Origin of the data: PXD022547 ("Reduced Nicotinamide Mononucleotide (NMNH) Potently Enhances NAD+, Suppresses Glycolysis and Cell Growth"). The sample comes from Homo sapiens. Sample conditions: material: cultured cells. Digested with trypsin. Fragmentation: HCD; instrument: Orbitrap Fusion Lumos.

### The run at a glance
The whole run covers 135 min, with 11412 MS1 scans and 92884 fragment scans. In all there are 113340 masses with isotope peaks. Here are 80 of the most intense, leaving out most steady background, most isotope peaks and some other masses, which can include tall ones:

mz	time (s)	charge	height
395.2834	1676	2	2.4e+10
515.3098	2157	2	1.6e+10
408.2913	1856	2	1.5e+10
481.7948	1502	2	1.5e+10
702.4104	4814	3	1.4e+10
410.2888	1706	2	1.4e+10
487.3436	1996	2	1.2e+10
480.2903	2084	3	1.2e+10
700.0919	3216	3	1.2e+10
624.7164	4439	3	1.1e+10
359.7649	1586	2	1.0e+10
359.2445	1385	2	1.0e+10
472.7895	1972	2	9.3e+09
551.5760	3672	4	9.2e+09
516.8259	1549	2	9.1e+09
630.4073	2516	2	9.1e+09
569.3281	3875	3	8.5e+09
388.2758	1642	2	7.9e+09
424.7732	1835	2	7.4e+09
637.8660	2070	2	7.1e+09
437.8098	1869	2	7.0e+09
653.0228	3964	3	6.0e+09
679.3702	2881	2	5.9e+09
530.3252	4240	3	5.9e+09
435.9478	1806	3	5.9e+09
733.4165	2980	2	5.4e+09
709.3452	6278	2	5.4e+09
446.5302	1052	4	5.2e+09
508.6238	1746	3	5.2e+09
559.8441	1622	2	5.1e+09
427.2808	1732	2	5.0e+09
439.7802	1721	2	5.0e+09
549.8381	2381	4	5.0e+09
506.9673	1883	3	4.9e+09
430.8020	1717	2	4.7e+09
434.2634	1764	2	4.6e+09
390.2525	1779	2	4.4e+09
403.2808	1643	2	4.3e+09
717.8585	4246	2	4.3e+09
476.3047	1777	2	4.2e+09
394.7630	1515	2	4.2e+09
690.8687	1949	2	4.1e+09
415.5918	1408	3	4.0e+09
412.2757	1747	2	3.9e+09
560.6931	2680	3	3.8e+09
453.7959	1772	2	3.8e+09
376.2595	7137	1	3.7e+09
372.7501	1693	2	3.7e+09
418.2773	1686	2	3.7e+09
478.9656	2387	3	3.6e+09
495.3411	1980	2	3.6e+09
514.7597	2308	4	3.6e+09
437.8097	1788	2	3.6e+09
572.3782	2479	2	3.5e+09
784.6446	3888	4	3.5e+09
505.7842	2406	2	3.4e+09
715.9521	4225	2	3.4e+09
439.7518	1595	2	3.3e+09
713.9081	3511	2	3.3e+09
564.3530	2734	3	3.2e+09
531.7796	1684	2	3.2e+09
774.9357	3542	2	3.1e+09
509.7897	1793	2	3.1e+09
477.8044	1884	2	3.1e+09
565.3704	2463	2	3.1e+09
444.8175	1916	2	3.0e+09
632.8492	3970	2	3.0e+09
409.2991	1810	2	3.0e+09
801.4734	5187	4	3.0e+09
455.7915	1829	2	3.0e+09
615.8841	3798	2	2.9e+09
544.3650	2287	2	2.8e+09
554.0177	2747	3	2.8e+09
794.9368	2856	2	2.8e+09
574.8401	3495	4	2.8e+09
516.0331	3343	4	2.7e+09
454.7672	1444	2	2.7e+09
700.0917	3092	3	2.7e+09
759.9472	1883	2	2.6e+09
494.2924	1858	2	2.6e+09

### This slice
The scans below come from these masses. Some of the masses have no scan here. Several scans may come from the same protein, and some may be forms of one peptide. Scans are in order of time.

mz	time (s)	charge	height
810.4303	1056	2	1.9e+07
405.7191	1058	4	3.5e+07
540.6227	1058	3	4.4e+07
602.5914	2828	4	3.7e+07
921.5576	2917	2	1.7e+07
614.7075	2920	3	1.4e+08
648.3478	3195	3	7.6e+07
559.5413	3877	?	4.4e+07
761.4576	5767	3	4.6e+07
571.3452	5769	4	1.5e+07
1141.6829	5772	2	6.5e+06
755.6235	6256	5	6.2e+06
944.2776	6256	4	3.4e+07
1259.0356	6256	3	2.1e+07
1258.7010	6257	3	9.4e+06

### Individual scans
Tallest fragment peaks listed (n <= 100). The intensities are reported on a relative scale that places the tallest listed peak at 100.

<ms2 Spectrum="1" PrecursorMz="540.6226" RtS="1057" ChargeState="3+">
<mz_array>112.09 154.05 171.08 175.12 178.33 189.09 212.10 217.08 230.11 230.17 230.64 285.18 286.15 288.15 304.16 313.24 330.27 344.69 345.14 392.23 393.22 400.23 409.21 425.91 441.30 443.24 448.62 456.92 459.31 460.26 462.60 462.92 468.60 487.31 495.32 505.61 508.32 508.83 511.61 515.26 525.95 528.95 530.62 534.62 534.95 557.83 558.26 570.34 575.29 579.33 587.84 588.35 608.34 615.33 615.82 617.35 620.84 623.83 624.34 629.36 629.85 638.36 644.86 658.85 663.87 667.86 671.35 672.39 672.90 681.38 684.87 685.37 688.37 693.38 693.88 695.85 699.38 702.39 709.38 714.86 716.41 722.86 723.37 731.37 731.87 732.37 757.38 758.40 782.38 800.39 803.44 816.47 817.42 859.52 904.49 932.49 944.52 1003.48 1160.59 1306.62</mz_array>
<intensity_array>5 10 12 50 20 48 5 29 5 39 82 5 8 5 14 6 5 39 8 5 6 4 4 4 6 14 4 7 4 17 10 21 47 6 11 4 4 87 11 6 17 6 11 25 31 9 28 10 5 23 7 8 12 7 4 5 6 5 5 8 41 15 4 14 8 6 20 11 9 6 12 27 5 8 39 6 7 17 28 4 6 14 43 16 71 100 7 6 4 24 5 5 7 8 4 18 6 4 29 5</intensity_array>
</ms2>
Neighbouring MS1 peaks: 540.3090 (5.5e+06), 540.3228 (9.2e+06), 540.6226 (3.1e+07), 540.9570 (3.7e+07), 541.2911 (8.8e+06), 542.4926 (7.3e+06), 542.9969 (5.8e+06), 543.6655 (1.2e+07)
Interpreted peaks: 112.09: imm R-NH3, 175.12: y1, 189.09: a2, 212.10: internal-QT-H2O, 217.08: b2, 230.11: internal-QT, 230.17: intact tag, 230.64: y3++, 286.15: y2-H2O, 288.15: y4++, 304.16: y2, 344.69: y5++, 345.14: b3, 393.22: b5-H2O++, 409.21: y6++, 425.91: y8+++, 441.30: internal-TK(+229.16)-H2O, 443.24: y3-NH3, 459.31: internal-TK(+229.16), 460.26: y3, 468.60: y9+++, 487.31: internal-K(+229.16)E, 511.61: y10+++, 534.62: p-H2O+++, 534.95: p-NH3+++, 558.26: y4-NH3, 575.29: y4, 579.33: y7-NH3++, 587.84: y7++, 588.35: internal-TK(+229.16)E, 629.36: y8-H2O++, 629.85: y8-NH3++, 638.36: y8++, 658.85: b9++, 671.35: y5-NH3, 688.37: y5, 693.38: y9-H2O++, 693.88: y9-NH3++, 702.39: y9++, 714.86: b10-NH3++, 723.37: b10++, 758.40: y10-NH3++, 800.39: y6-NH3, 803.44: b5, 817.42: y6, 904.49: a6, 932.49: b6, 1160.59: b8
Sequence: SEQTK(+229.16)EIDRER 0.99

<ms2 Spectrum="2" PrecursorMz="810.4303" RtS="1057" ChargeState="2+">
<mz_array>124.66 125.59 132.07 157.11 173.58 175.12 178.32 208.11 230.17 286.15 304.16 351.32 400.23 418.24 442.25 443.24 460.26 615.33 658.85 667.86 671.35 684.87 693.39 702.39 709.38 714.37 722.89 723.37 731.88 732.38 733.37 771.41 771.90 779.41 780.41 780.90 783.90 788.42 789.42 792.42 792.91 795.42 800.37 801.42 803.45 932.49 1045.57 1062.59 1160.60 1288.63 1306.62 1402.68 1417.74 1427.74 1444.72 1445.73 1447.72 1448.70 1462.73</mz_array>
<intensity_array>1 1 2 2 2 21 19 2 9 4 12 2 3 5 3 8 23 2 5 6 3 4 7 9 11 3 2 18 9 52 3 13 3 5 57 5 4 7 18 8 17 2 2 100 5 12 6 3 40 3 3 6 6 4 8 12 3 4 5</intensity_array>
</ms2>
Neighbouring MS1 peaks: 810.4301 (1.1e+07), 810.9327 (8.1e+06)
The same neutral mass as scan 1, at another charge and at about the same time. Recurring here: that scan's b6, b8, b9++, b10++, y1, y2, y3 and y9++.
Interpreted peaks: 157.11: y1-H2O, 175.12: y1, 230.17: intact tag, 286.15: y2-H2O, 304.16: y2, 442.25: y3-H2O, 443.24: y3-NH3, 460.26: y3, 658.85: b9++, 671.35: y5-NH3, 693.39: y9-H2O++, 702.39: y9++, 714.37: b10-H2O++, 723.37: b10++, 801.42: p-H2O++, 803.45: b5, 932.49: b6, 1045.57: b7, 1160.60: b8, 1417.74: a10, 1427.74: b10-H2O, 1445.73: b10
Sequence: SEQTK(+229.16)EIDRER 0.99

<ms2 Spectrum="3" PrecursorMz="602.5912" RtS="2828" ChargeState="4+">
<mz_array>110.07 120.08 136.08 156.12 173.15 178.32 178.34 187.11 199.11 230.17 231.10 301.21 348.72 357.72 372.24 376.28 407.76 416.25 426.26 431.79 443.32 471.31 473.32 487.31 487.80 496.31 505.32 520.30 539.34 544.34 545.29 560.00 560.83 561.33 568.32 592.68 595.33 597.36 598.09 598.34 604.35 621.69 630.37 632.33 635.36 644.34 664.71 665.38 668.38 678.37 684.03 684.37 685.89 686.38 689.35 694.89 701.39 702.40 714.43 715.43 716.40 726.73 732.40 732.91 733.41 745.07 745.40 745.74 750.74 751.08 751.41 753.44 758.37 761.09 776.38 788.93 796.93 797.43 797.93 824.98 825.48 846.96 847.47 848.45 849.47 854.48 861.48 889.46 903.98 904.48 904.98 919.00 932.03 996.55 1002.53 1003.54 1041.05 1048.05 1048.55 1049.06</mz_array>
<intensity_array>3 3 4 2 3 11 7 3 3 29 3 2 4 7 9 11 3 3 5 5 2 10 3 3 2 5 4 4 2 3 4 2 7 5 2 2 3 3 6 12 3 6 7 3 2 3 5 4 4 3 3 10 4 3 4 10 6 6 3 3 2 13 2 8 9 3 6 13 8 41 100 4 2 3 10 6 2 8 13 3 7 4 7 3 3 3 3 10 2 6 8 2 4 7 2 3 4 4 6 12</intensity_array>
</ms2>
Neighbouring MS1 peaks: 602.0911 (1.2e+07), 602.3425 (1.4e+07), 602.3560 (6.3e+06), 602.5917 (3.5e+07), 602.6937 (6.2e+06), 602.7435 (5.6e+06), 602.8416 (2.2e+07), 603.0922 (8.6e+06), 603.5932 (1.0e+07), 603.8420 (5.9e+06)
Interpreted peaks: 230.17: intact tag, 376.28: y1, 416.25: b1, 426.26: y6+++, 431.79: y3++, 487.31: y2-H2O, 487.80: y4-NH3++, 496.31: y4++, 505.32: y2, 545.29: b2, 560.83: y5++, 592.68: y11+++, 598.09: p-H2O++++, 598.34: p-NH3++++, 621.69: y12+++, 630.37: y6-NH3++, 632.33: b3, 644.34: b9++, 664.71: y13+++, 689.35: b4, 694.89: y7-NH3++, 758.37: b5-H2O, 776.38: b5, 889.46: b6, 932.03: y12++, 996.55: y13++, 1002.53: b7, 1003.54: b7 M+1
Sequence: (+229.16)-WESGSLLEREEK(+229.16)EK(+229.16) 0.99

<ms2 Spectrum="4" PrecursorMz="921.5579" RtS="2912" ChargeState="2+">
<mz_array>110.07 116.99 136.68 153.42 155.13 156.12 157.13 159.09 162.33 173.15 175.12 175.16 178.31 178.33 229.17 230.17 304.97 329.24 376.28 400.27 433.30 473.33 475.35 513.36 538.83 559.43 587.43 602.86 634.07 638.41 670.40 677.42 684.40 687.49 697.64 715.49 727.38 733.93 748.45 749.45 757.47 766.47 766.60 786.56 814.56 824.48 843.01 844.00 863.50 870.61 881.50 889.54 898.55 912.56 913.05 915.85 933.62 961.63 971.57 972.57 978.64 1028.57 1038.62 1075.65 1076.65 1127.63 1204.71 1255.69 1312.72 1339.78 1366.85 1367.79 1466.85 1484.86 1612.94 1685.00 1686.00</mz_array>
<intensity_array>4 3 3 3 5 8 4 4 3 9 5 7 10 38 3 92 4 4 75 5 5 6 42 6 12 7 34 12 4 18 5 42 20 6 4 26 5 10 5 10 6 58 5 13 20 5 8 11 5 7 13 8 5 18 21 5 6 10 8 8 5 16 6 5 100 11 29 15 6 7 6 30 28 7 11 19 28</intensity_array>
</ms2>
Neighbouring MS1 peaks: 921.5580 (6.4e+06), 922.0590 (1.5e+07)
Interpreted peaks: 230.17: intact tag, 376.28: y1, 475.35: y2, 538.83: b5++, 559.43: a1, 587.43: b1, 602.86: b6++, 638.41: y3, 687.49: a2, 715.49: b2, 733.93: b8++, 749.45: y4-NH3, 766.47: y4, 786.56: a3, 814.56: b3, 881.50: y5, 912.56: p-H2O++, 913.05: p-NH3++, 961.63: b4, 1028.57: y6, 1076.65: b5, 1127.63: y7, 1204.71: b6, 1255.69: y8, 1466.85: b8
Sequence: (+229.16)-K(+229.16)QVFDQYVK(+229.16) 0.99

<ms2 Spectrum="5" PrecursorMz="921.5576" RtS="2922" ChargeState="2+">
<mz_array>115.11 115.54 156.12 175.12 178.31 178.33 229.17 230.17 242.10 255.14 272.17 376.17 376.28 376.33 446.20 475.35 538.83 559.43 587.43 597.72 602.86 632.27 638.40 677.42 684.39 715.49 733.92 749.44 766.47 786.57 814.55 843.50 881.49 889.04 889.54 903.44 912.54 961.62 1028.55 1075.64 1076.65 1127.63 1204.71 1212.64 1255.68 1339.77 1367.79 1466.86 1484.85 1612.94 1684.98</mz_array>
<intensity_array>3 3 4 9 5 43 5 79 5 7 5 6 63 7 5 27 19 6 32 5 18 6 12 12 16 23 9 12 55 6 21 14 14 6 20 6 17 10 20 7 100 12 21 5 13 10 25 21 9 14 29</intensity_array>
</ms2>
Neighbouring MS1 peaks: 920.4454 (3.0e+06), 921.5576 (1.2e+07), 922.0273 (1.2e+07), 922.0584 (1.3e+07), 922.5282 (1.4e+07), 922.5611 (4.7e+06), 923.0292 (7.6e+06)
The same precursor as scan 4 and at about the same time. Shared peaks include that scan's y1, y2, y3, y4, y5, y6, y7 and y8.
Interpreted peaks: 230.17: intact tag, 376.28: y1, 475.35: y2, 538.83: b5++, 559.43: a1, 587.43: b1, 602.86: b6++, 638.40: y3, 684.39: b7++, 715.49: b2, 733.92: b8++, 749.44: y4-NH3, 766.47: y4, 786.57: a3, 814.55: b3, 881.49: y5, 912.54: p-H2O++, 961.62: b4, 1028.55: y6, 1076.65: b5, 1127.63: y7, 1204.71: b6, 1255.68: y8, 1339.77: a7, 1367.79: b7, 1466.86: b8
Sequence: (+229.16)-K(+229.16)QVFDQYVK(+229.16) 0.99

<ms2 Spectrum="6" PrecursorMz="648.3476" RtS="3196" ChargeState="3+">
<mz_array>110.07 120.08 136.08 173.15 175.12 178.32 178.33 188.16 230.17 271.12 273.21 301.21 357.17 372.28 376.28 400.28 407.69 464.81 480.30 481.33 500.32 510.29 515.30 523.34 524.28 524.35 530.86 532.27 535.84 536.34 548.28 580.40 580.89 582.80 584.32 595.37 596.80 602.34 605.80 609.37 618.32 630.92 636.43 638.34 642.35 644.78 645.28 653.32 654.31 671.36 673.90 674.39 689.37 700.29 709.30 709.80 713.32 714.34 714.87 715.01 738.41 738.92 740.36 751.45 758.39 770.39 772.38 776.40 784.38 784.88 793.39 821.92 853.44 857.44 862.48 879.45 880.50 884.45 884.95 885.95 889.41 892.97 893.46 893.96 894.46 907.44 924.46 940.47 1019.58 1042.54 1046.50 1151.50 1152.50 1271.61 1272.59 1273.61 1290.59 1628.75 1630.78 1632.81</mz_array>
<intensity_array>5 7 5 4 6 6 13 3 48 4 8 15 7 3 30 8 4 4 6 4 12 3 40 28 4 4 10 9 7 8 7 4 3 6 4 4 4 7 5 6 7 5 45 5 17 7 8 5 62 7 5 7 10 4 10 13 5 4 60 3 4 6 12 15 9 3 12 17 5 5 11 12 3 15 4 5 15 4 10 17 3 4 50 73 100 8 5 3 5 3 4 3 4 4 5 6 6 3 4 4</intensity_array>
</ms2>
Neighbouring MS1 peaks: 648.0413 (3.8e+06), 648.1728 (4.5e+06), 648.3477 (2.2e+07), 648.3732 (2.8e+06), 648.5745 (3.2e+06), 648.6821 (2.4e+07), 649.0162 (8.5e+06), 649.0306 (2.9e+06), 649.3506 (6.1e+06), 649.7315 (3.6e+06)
Interpreted peaks: 120.08: imm F, 230.17: intact tag, 273.21: a1, 301.21: b1, 372.28: a2, 376.28: y1, 400.28: b2, 510.29: y6-NH3++, 515.30: b3, 523.34: y2, 532.27: b8++, 584.32: y7++, 596.80: b9++, 602.34: b4, 636.43: y3, 642.35: p-H2O+++, 654.31: b10++, 671.36: y9++, 689.37: b5, 714.87: y10++, 751.45: y4, 758.39: b6-H2O, 772.38: y11++, 776.40: b6, 784.38: b12++, 784.88: b12++ M+1, 821.92: y12++, 862.48: y5-H2O, 879.45: a7, 880.50: y5, 907.44: b7, 1019.58: y6-NH3, 1290.59: b10-NH3
Sequence: (+229.16)-AVDSSSMREDLFK(+229.16) 0.99

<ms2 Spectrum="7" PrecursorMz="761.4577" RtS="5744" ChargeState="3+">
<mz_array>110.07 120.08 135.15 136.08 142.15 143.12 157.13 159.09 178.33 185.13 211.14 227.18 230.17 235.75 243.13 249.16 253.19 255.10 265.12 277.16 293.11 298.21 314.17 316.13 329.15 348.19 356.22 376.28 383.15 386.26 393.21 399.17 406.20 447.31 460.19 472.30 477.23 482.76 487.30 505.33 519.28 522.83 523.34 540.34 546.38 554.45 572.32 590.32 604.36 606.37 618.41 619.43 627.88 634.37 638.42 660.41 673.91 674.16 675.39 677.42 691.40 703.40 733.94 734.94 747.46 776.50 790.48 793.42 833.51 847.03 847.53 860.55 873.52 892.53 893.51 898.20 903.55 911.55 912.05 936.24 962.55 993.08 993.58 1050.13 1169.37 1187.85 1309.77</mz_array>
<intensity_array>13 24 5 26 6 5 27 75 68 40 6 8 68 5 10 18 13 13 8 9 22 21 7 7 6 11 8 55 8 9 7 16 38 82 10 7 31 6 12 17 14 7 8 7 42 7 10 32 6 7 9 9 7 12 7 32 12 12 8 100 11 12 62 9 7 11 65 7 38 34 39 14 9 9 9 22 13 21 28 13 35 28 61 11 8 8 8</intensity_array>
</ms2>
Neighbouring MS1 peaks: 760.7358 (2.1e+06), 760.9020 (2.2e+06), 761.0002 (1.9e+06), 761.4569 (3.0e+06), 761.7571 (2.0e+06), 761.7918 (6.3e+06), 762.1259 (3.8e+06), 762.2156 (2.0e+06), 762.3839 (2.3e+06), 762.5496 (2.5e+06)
Interpreted peaks: 120.08: imm F, 136.08: imm Y, 157.13: a2, 185.13: b2, 227.18: internal-LL, 230.17: intact tag, 243.13: internal-EL, 249.16: internal-IY-CO, 265.12: internal-YE-CO, 277.16: internal-IY, 293.11: internal-YE, 298.21: b3, 348.19: internal-AIY, 356.22: internal-ELL, 376.28: y1, 406.20: internal-IYE, 447.31: y2, 477.23: internal-AIYE, 505.33: internal-FK(+229.16), 519.28: internal-IYEL, 546.38: y3, 590.32: b5, 618.41: internal-LFK(+229.16), 634.37: internal-FK(+229.16)E, 660.41: y8++, 677.42: y4, 703.40: b6, 733.94: y9++, 747.46: internal-LFK(+229.16)E, 776.50: y5, 790.48: y10++, 833.51: y6, 847.03: y11++, 847.53: y11++ M+1, 911.55: y12++, 912.05: y12++ M+1, 962.55: y7, 993.08: y13++, 993.58: y13++ M+1
Sequence: IAIYELLFK(+229.16)EGVMVAK(+229.16) 0.99

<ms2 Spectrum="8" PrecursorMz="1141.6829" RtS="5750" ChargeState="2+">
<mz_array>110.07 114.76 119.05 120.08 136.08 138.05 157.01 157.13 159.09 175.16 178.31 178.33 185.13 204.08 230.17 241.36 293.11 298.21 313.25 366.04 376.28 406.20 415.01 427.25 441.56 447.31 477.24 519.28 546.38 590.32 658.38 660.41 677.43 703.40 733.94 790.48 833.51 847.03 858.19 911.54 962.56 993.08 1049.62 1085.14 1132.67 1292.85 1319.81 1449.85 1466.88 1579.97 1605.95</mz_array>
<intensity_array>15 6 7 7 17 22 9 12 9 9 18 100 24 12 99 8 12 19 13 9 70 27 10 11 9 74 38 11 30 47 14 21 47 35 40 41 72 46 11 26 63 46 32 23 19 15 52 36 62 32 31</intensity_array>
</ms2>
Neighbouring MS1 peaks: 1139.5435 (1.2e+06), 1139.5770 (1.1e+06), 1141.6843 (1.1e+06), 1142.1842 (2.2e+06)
Same neutral mass as scan 7, at another charge and at about the same time. Recurring here: that scan's y6, y7, y8++, y9++, y10++, y11++, y12++ and y13++.
Interpreted peaks: 120.08: imm F, 136.08: imm Y, 157.13: a2, 185.13: b2, 230.17: intact tag, 293.11: internal-YE, 298.21: b3, 376.28: y1, 406.20: internal-IYE, 447.31: y2, 477.24: internal-AIYE, 546.38: y3, 590.32: b5, 660.41: y8++, 677.43: y4, 703.40: b6, 733.94: y9++, 790.48: y10++, 833.51: y6, 847.03: y11++, 911.54: y12++, 962.56: y7, 993.08: y13++, 1049.62: y14++, 1085.14: y15++, 1132.67: p-H2O++, 1319.81: y8, 1449.85: b10, 1466.88: y9, 1579.97: y10, 1605.95: b12
Sequence: IAIYELLFK(+229.16)EGVMVAK(+229.16) 0.99

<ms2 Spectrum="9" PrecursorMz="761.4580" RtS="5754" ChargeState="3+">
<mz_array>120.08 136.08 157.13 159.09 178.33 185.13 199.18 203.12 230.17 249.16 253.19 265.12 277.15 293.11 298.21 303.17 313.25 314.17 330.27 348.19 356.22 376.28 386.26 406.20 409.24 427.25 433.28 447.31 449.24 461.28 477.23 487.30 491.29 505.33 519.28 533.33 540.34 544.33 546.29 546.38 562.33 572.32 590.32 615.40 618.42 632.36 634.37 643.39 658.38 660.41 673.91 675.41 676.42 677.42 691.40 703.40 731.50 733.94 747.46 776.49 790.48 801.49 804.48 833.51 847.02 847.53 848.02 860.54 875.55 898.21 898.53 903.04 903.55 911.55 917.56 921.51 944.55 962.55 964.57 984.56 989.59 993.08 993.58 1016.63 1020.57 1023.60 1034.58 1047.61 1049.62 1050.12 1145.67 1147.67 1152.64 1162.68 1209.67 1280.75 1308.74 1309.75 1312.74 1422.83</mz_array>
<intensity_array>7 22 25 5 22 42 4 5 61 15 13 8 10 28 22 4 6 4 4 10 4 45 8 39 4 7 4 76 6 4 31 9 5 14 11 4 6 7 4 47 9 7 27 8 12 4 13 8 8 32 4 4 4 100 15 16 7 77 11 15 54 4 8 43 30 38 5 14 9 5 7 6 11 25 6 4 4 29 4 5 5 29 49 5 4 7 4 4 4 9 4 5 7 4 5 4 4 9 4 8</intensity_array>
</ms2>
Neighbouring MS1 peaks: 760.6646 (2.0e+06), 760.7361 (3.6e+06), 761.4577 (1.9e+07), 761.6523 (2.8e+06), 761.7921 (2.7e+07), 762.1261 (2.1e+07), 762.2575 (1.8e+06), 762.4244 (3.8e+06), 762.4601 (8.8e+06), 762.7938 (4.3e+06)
The same precursor as scan 7 and at about the same time. Recurring here: scan 7's y6, y7, y8++, y9++, y10++, y11++, y12++ and y13++.
Interpreted peaks: 120.08: imm F, 136.08: imm Y, 157.13: a2, 185.13: b2, 230.17: intact tag, 249.16: internal-IY-CO, 265.12: internal-YE-CO, 277.15: internal-IY, 293.11: internal-YE, 298.21: b3, 348.19: internal-AIY, 356.22: internal-ELL, 376.28: y1, 406.20: internal-IYE, 433.28: a4, 447.31: y2, 461.28: b4, 477.23: internal-AIYE, 487.30: internal-K(+229.16)E, 505.33: internal-FK(+229.16), 519.28: internal-IYEL, 544.33: internal-K(+229.16)EG, 546.38: y3, 562.33: a5, 590.32: b5, 618.42: internal-LFK(+229.16), 634.37: internal-FK(+229.16)E, 643.39: internal-K(+229.16)EGV, 660.41: y8++, 675.41: a6, 677.42: y4, 691.40: internal-FK(+229.16)EG, 703.40: b6, 731.50: internal-LLFK(+229.16), 733.94: y9++, 747.46: internal-LFK(+229.16)E, 776.49: y5, 790.48: y10++, 833.51: y6, 847.02: y11++, 847.53: y11++ M+1, 903.04: y12-NH3++, 903.55: y12-NH3++ M+1, 911.55: y12++, 944.55: y7-H2O, 962.55: y7, 984.56: y13-NH3++, 993.08: y13++, 993.58: y13++ M+1, 1049.62: y14++, 1050.12: y14++ M+1
Sequence: IAIYELLFK(+229.16)EGVMVAK(+229.16) 0.99

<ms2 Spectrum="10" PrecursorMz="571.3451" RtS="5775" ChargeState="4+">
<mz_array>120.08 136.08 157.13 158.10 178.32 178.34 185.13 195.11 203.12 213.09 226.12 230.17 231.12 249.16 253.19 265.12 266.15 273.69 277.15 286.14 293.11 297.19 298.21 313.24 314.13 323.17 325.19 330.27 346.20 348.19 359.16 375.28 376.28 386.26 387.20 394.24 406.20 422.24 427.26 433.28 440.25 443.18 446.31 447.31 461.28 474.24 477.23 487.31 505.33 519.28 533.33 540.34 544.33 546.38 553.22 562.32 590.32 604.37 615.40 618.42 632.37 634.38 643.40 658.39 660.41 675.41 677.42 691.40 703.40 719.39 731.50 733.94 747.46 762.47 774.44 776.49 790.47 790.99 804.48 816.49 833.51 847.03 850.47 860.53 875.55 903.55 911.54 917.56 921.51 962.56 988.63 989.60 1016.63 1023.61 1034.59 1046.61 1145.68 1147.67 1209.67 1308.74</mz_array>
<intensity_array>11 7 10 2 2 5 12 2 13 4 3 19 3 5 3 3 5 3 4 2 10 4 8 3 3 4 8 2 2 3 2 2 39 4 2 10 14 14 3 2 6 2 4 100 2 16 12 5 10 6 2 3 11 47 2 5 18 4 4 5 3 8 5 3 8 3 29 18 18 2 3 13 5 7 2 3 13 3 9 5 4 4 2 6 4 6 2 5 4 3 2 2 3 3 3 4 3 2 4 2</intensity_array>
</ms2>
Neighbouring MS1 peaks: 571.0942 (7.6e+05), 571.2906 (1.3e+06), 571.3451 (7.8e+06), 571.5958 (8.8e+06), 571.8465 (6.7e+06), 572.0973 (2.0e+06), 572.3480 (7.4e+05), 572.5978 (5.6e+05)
The same neutral mass as scan 7, in a different charge state. The peaks in common include that scan's y4, y5, y6, y7, y8++, y9++, y11++ and y12++.
Interpreted peaks: 120.08: imm F, 136.08: imm Y, 157.13: a2, 185.13: b2, 203.12: internal-VM-CO, 230.17: intact tag, 231.12: internal-VM, 249.16: internal-IY-CO, 265.12: internal-YE-CO, 273.69: y3++, 277.15: internal-IY, 286.14: internal-EGV, 293.11: internal-YE, 298.21: b3, 348.19: internal-AIY, 376.28: y1, 387.20: internal-GVMV, 406.20: internal-IYE, 433.28: a4, 447.31: y2, 461.28: b4, 477.23: internal-AIYE, 487.31: internal-K(+229.16)E, 505.33: internal-FK(+229.16), 519.28: internal-IYEL, 544.33: internal-K(+229.16)EG, 546.38: y3, 562.32: a5, 590.32: b5, 618.42: internal-LFK(+229.16), 634.38: internal-FK(+229.16)E, 643.40: internal-K(+229.16)EGV, 660.41: y8++, 675.41: a6, 677.42: y4, 691.40: internal-FK(+229.16)EG, 703.40: b6, 731.50: internal-LLFK(+229.16), 733.94: y9++, 747.46: internal-LFK(+229.16)E, 776.49: y5, 816.49: b7, 833.51: y6, 847.03: y11++, 911.54: y12++, 962.56: y7
Sequence: IAIYELLFK(+229.16)EGVMVAK(+229.16) 0.99

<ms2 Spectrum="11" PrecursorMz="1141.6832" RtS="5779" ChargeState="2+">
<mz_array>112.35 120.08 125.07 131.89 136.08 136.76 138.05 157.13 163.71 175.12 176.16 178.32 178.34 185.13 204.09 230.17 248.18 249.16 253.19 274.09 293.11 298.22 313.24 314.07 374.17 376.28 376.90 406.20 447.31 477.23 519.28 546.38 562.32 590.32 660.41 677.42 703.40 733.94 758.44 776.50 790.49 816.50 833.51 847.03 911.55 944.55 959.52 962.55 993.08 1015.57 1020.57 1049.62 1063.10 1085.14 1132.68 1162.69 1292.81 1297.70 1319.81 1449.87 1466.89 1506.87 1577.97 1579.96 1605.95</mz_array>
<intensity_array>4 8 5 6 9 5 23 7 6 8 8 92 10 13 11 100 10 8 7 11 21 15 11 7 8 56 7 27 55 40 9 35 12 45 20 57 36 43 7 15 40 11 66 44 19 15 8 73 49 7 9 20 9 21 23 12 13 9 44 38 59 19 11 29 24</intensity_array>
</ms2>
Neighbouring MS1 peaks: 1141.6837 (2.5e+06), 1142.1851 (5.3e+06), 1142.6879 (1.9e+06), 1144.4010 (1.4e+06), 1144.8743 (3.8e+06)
The same neutral mass as scan 9, at another charge and at about the same time. Shared peaks include scan 9's y7, y8++, y9++, y10++, y11++, y12++, y13++ and y14++.
Interpreted peaks: 120.08: imm F, 136.08: imm Y, 157.13: a2, 185.13: b2, 230.17: intact tag, 293.11: internal-YE, 298.22: b3, 376.28: y1, 406.20: internal-IYE, 447.31: y2, 477.23: internal-AIYE, 519.28: internal-IYEL, 546.38: y3, 562.32: a5, 590.32: b5, 660.41: y8++, 677.42: y4, 703.40: b6, 733.94: y9++, 776.50: y5, 790.49: y10++, 816.50: b7, 833.51: y6, 847.03: y11++, 911.55: y12++, 944.55: y7-H2O, 962.55: y7, 993.08: y13++, 1049.62: y14++, 1085.14: y15++, 1132.68: p-H2O++, 1319.81: y8, 1449.87: b10, 1466.89: y9, 1506.87: b11, 1579.96: y10, 1605.95: b12
Sequence: IAIYELLFK(+229.16)EGVMVAK(+229.16) 0.99

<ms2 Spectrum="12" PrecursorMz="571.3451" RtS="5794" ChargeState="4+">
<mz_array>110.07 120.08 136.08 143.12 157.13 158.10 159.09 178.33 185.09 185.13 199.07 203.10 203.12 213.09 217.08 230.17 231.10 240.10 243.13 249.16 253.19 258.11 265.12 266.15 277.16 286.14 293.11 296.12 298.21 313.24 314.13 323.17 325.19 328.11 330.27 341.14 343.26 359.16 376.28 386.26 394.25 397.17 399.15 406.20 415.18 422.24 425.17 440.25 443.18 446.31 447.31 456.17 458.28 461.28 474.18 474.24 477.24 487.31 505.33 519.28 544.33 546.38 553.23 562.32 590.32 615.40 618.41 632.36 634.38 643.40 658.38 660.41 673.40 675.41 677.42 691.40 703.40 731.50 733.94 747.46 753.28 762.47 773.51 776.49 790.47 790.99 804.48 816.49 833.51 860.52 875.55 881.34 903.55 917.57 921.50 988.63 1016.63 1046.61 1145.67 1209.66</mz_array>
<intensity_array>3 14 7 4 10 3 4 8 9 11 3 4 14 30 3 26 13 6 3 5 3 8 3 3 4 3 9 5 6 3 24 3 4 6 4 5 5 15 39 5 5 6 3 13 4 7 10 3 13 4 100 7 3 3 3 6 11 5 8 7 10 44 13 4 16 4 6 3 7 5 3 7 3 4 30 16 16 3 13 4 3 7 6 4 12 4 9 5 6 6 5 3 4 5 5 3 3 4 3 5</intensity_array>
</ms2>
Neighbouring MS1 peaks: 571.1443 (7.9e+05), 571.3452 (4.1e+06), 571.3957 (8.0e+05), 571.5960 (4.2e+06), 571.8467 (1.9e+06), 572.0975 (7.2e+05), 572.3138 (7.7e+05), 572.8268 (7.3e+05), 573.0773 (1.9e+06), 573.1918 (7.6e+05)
Same precursor as scan 10 and at about the same time. Recurring here: scan 10's y1, y2, y3, y4, y5, y6, y8++ and y9++.
Interpreted peaks: 120.08: imm F, 136.08: imm Y, 157.13: a2, 185.13: b2, 230.17: intact tag, 286.14: internal-EGV, 298.21: b3, 376.28: y1, 406.20: internal-IYE, 447.31: y2, 461.28: b4, 477.24: internal-AIYE, 519.28: internal-IYEL, 544.33: internal-K(+229.16)EG, 546.38: y3, 562.32: a5, 590.32: b5, 618.41: internal-LFK(+229.16), 634.38: internal-FK(+229.16)E, 643.40: internal-K(+229.16)EGV, 660.41: y8++, 675.41: a6, 677.42: y4, 691.40: internal-FK(+229.16)EG, 703.40: b6, 731.50: internal-LLFK(+229.16), 733.94: y9++, 747.46: internal-LFK(+229.16)E, 776.49: y5, 816.49: b7, 833.51: y6
Sequence: IAIYELLFK(+229.16)EGVMVAK(+229.16) 0.99

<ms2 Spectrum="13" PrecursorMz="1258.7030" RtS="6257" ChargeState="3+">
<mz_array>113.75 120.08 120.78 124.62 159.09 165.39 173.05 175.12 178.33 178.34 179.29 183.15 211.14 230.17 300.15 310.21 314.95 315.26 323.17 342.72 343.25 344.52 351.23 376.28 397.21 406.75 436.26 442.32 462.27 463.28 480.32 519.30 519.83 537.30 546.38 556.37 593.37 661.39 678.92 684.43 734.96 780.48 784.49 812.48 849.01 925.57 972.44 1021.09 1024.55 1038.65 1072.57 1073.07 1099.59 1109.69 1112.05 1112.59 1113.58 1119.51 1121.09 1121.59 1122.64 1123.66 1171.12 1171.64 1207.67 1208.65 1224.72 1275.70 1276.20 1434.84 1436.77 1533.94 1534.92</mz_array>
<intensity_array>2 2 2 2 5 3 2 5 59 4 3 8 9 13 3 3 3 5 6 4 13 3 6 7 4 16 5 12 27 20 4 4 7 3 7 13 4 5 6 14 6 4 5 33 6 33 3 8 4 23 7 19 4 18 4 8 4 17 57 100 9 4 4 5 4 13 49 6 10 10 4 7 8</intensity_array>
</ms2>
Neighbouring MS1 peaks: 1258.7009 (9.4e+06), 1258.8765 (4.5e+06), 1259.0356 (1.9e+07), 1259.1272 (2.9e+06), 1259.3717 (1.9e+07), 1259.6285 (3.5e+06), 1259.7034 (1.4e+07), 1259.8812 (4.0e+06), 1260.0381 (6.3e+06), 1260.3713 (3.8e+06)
Interpreted peaks: 120.08: imm F, 175.12: y1, 183.15: internal-PL-CO, 211.14: internal-PL, 230.17: intact tag, 310.21: internal-PLV, 315.26: a1, 323.17: internal-PPQ, 343.25: b1, 397.21: internal-LADP, 436.26: internal-PPQL, 442.32: b2, 462.27: y4, 537.30: internal-PPQLT, 556.37: b3, 684.43: b4, 784.49: a5, 812.48: b5, 925.57: b6, 972.44: y8, 1038.65: b7, 1072.57: y16++, 1109.69: b8, 1112.59: y17-NH3++, 1119.51: y9, 1121.09: y17++, 1121.59: y17++ M+1, 1224.72: b9, 1275.70: y20++, 1276.20: y20++ M+1, 1434.84: b11, 1533.94: b12
Sequence: (+229.16)-LVNQQLLADPLVPPQLTIK(+229.16)DFYMTDSISR 0.99

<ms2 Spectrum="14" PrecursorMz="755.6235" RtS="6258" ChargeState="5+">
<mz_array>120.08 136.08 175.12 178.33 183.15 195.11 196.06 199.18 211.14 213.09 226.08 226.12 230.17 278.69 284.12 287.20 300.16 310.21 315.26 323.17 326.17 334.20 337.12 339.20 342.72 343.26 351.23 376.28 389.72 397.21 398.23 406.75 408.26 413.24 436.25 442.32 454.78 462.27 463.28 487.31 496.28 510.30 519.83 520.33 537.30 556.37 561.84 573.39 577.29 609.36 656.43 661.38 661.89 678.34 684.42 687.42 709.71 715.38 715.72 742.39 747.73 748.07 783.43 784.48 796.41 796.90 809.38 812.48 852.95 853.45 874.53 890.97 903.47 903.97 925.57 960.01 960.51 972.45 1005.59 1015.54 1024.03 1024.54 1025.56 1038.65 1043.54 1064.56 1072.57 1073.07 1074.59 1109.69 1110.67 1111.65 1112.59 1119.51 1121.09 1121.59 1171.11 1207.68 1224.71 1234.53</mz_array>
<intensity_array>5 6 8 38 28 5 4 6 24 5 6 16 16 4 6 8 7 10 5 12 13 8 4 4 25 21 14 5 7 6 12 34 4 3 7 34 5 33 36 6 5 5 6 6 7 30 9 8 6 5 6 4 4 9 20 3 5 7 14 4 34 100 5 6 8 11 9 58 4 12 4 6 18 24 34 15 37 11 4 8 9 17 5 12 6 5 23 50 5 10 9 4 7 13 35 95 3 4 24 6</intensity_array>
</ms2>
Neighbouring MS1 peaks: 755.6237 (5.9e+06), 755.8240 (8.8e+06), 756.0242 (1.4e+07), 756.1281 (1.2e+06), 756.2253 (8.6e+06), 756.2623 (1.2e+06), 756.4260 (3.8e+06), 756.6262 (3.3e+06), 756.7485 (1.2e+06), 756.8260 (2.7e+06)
The same neutral mass as scan 13, in a different charge state and at about the same time. The peaks in common include that scan's b8, b9, y1, y4, y8, y9, y16++ and y17++.
Interpreted peaks: 120.08: imm F, 136.08: imm Y, 175.12: y1, 230.17: intact tag, 284.12: internal-ADP, 300.16: internal-LAD, 310.21: internal-PLV, 315.26: a1, 323.17: internal-PPQ, 326.17: internal-DPL, 339.20: internal-PQL, 343.26: b1, 397.21: internal-LADP, 413.24: internal-LLAD, 436.25: internal-PPQL, 442.32: b2, 462.27: y4, 537.30: internal-PPQLT, 556.37: b3, 577.29: y5, 656.43: a4, 678.34: y6, 684.42: b4, 687.42: internal-TIK(+229.16)D, 715.38: y16+++, 715.72: y16+++ M+1, 747.73: y17+++, 784.48: a5, 796.41: y11++, 796.90: y11++ M+1, 809.38: y7, 812.48: b5, 852.95: y12++, 903.47: y13++, 903.97: y13++ M+1, 925.57: b6, 960.01: y14++, 972.45: y8, 1038.65: b7, 1072.57: y16++, 1073.07: y16++ M+1, 1109.69: b8, 1112.59: y17-NH3++, 1119.51: y9, 1121.09: y17++, 1207.68: b9-NH3, 1224.71: b9
Sequence: (+229.16)-LVNQQLLADPLVPPQLTIK(+229.16)DFYMTDSISR 0.99

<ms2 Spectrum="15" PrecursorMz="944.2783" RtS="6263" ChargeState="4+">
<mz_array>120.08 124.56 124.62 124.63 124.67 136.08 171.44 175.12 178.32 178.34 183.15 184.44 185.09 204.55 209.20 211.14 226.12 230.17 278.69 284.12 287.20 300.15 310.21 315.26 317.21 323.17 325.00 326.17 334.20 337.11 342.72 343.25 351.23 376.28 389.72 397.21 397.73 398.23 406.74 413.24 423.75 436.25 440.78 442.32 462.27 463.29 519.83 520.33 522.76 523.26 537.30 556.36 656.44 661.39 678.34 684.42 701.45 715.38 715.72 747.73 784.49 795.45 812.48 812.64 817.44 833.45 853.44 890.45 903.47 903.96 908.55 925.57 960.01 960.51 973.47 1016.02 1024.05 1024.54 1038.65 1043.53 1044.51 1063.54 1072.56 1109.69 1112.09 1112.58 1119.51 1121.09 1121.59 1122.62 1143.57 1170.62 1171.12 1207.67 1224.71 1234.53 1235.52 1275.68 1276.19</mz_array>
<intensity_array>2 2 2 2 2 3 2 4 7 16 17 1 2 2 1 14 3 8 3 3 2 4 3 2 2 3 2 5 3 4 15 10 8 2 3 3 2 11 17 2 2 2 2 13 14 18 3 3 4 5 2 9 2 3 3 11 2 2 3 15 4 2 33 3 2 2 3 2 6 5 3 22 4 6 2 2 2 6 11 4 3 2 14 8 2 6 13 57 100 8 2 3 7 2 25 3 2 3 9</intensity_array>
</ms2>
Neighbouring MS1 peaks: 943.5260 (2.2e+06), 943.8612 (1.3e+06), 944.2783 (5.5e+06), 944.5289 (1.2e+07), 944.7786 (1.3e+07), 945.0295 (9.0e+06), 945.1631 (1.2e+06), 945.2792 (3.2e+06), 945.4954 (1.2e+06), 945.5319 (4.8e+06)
The same neutral mass as scan 14, in a different charge state and at about the same time. The peaks in common include that scan's y6, y9, y13++, y14++, y16++, y16+++, y17++ and y17+++.
Interpreted peaks: 120.08: imm F, 136.08: imm Y, 175.12: y1, 183.15: internal-PL-CO, 211.14: internal-PL, 226.12: internal-PQ, 230.17: intact tag, 284.12: internal-ADP, 300.15: internal-LAD, 310.21: internal-PLV, 315.26: a1, 323.17: internal-PPQ, 326.17: internal-DPL, 343.25: b1, 397.21: internal-LADP, 413.24: internal-LLAD, 436.25: internal-PPQL, 442.32: b2, 462.27: y4, 556.36: b3, 678.34: y6, 684.42: b4, 715.38: y16+++, 715.72: y16+++ M+1, 747.73: y17+++, 784.49: a5, 795.45: b5-NH3, 812.48: b5, 903.47: y13++, 908.55: b6-NH3, 925.57: b6, 960.01: y14++, 960.51: y14++ M+1, 1024.05: y15++, 1038.65: b7, 1072.56: y16++, 1109.69: b8, 1112.09: y17-H2O++, 1112.58: y17-NH3++, 1119.51: y9, 1121.09: y17++, 1121.59: y17++ M+1, 1170.62: y18++, 1171.12: y18++ M+1, 1224.71: b9, 1234.53: y10, 1275.68: y20++, 1276.19: y20++ M+1
Sequence: (+229.16)-LVNQQLLADPLVPPQLTIK(+229.16)DFYMTDSISR 0.99

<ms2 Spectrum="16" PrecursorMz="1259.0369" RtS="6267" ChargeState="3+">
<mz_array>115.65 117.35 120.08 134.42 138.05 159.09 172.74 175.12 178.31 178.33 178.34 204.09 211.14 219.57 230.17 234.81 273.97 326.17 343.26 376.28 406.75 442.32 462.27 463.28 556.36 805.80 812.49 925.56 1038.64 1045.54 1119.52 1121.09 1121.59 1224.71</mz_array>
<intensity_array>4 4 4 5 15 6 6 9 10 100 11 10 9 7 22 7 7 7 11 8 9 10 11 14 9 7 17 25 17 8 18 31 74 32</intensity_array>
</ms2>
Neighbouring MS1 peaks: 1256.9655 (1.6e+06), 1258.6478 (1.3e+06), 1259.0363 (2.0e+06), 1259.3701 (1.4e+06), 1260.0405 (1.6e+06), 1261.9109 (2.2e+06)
Interpreted peaks: 120.08: imm F, 175.12: y1, 230.17: intact tag, 326.17: internal-DPL, 343.26: b1, 442.32: b2, 462.27: y4, 556.36: b3, 812.49: b5, 925.56: b6, 1038.64: b7, 1119.52: y9, 1121.09: y17++, 1121.59: y17++ M+1, 1224.71: b9
Sequence: (+229.16)-LVNQQLLADPLVPPQLTIK(+229.16)DFYMTDSISR as its M+1 isotope 0.90

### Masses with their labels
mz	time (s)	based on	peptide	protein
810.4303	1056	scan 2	SEQTK(+229.16)EIDRER	TCERG1
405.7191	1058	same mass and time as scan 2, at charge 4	SEQTK(+229.16)EIDRER	TCERG1
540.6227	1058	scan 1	SEQTK(+229.16)EIDRER	TCERG1
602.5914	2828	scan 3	(+229.16)-WESGSLLEREEK(+229.16)EK(+229.16)	TCERG1
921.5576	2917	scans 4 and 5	(+229.16)-K(+229.16)QVFDQYVK(+229.16)	TCERG1
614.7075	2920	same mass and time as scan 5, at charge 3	(+229.16)-K(+229.16)QVFDQYVK(+229.16)	TCERG1
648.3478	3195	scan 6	(+229.16)-AVDSSSMREDLFK(+229.16)	TCERG1
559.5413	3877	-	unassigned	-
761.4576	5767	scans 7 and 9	IAIYELLFK(+229.16)EGVMVAK(+229.16)	RPS10
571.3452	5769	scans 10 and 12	IAIYELLFK(+229.16)EGVMVAK(+229.16)	RPS10
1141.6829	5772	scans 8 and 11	IAIYELLFK(+229.16)EGVMVAK(+229.16)	RPS10
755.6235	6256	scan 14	(+229.16)-LVNQQLLADPLVPPQLTIK(+229.16)DFYMTDSISR	NDUFS1
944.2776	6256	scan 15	(+229.16)-LVNQQLLADPLVPPQLTIK(+229.16)DFYMTDSISR	NDUFS1
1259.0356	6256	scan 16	(+229.16)-LVNQQLLADPLVPPQLTIK(+229.16)DFYMTDSISR as its M+1 isotope	NDUFS1
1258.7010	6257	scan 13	(+229.16)-LVNQQLLADPLVPPQLTIK(+229.16)DFYMTDSISR	NDUFS1

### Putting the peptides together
- Scans 1, 2, 3, 4, 5 and 6: 4 peptides of Transcription elongation regulator 1 (TCERG1, O14776). These scans cover residues 703-711, 829-841, 881-891 and 931-944 of its 1098 residues.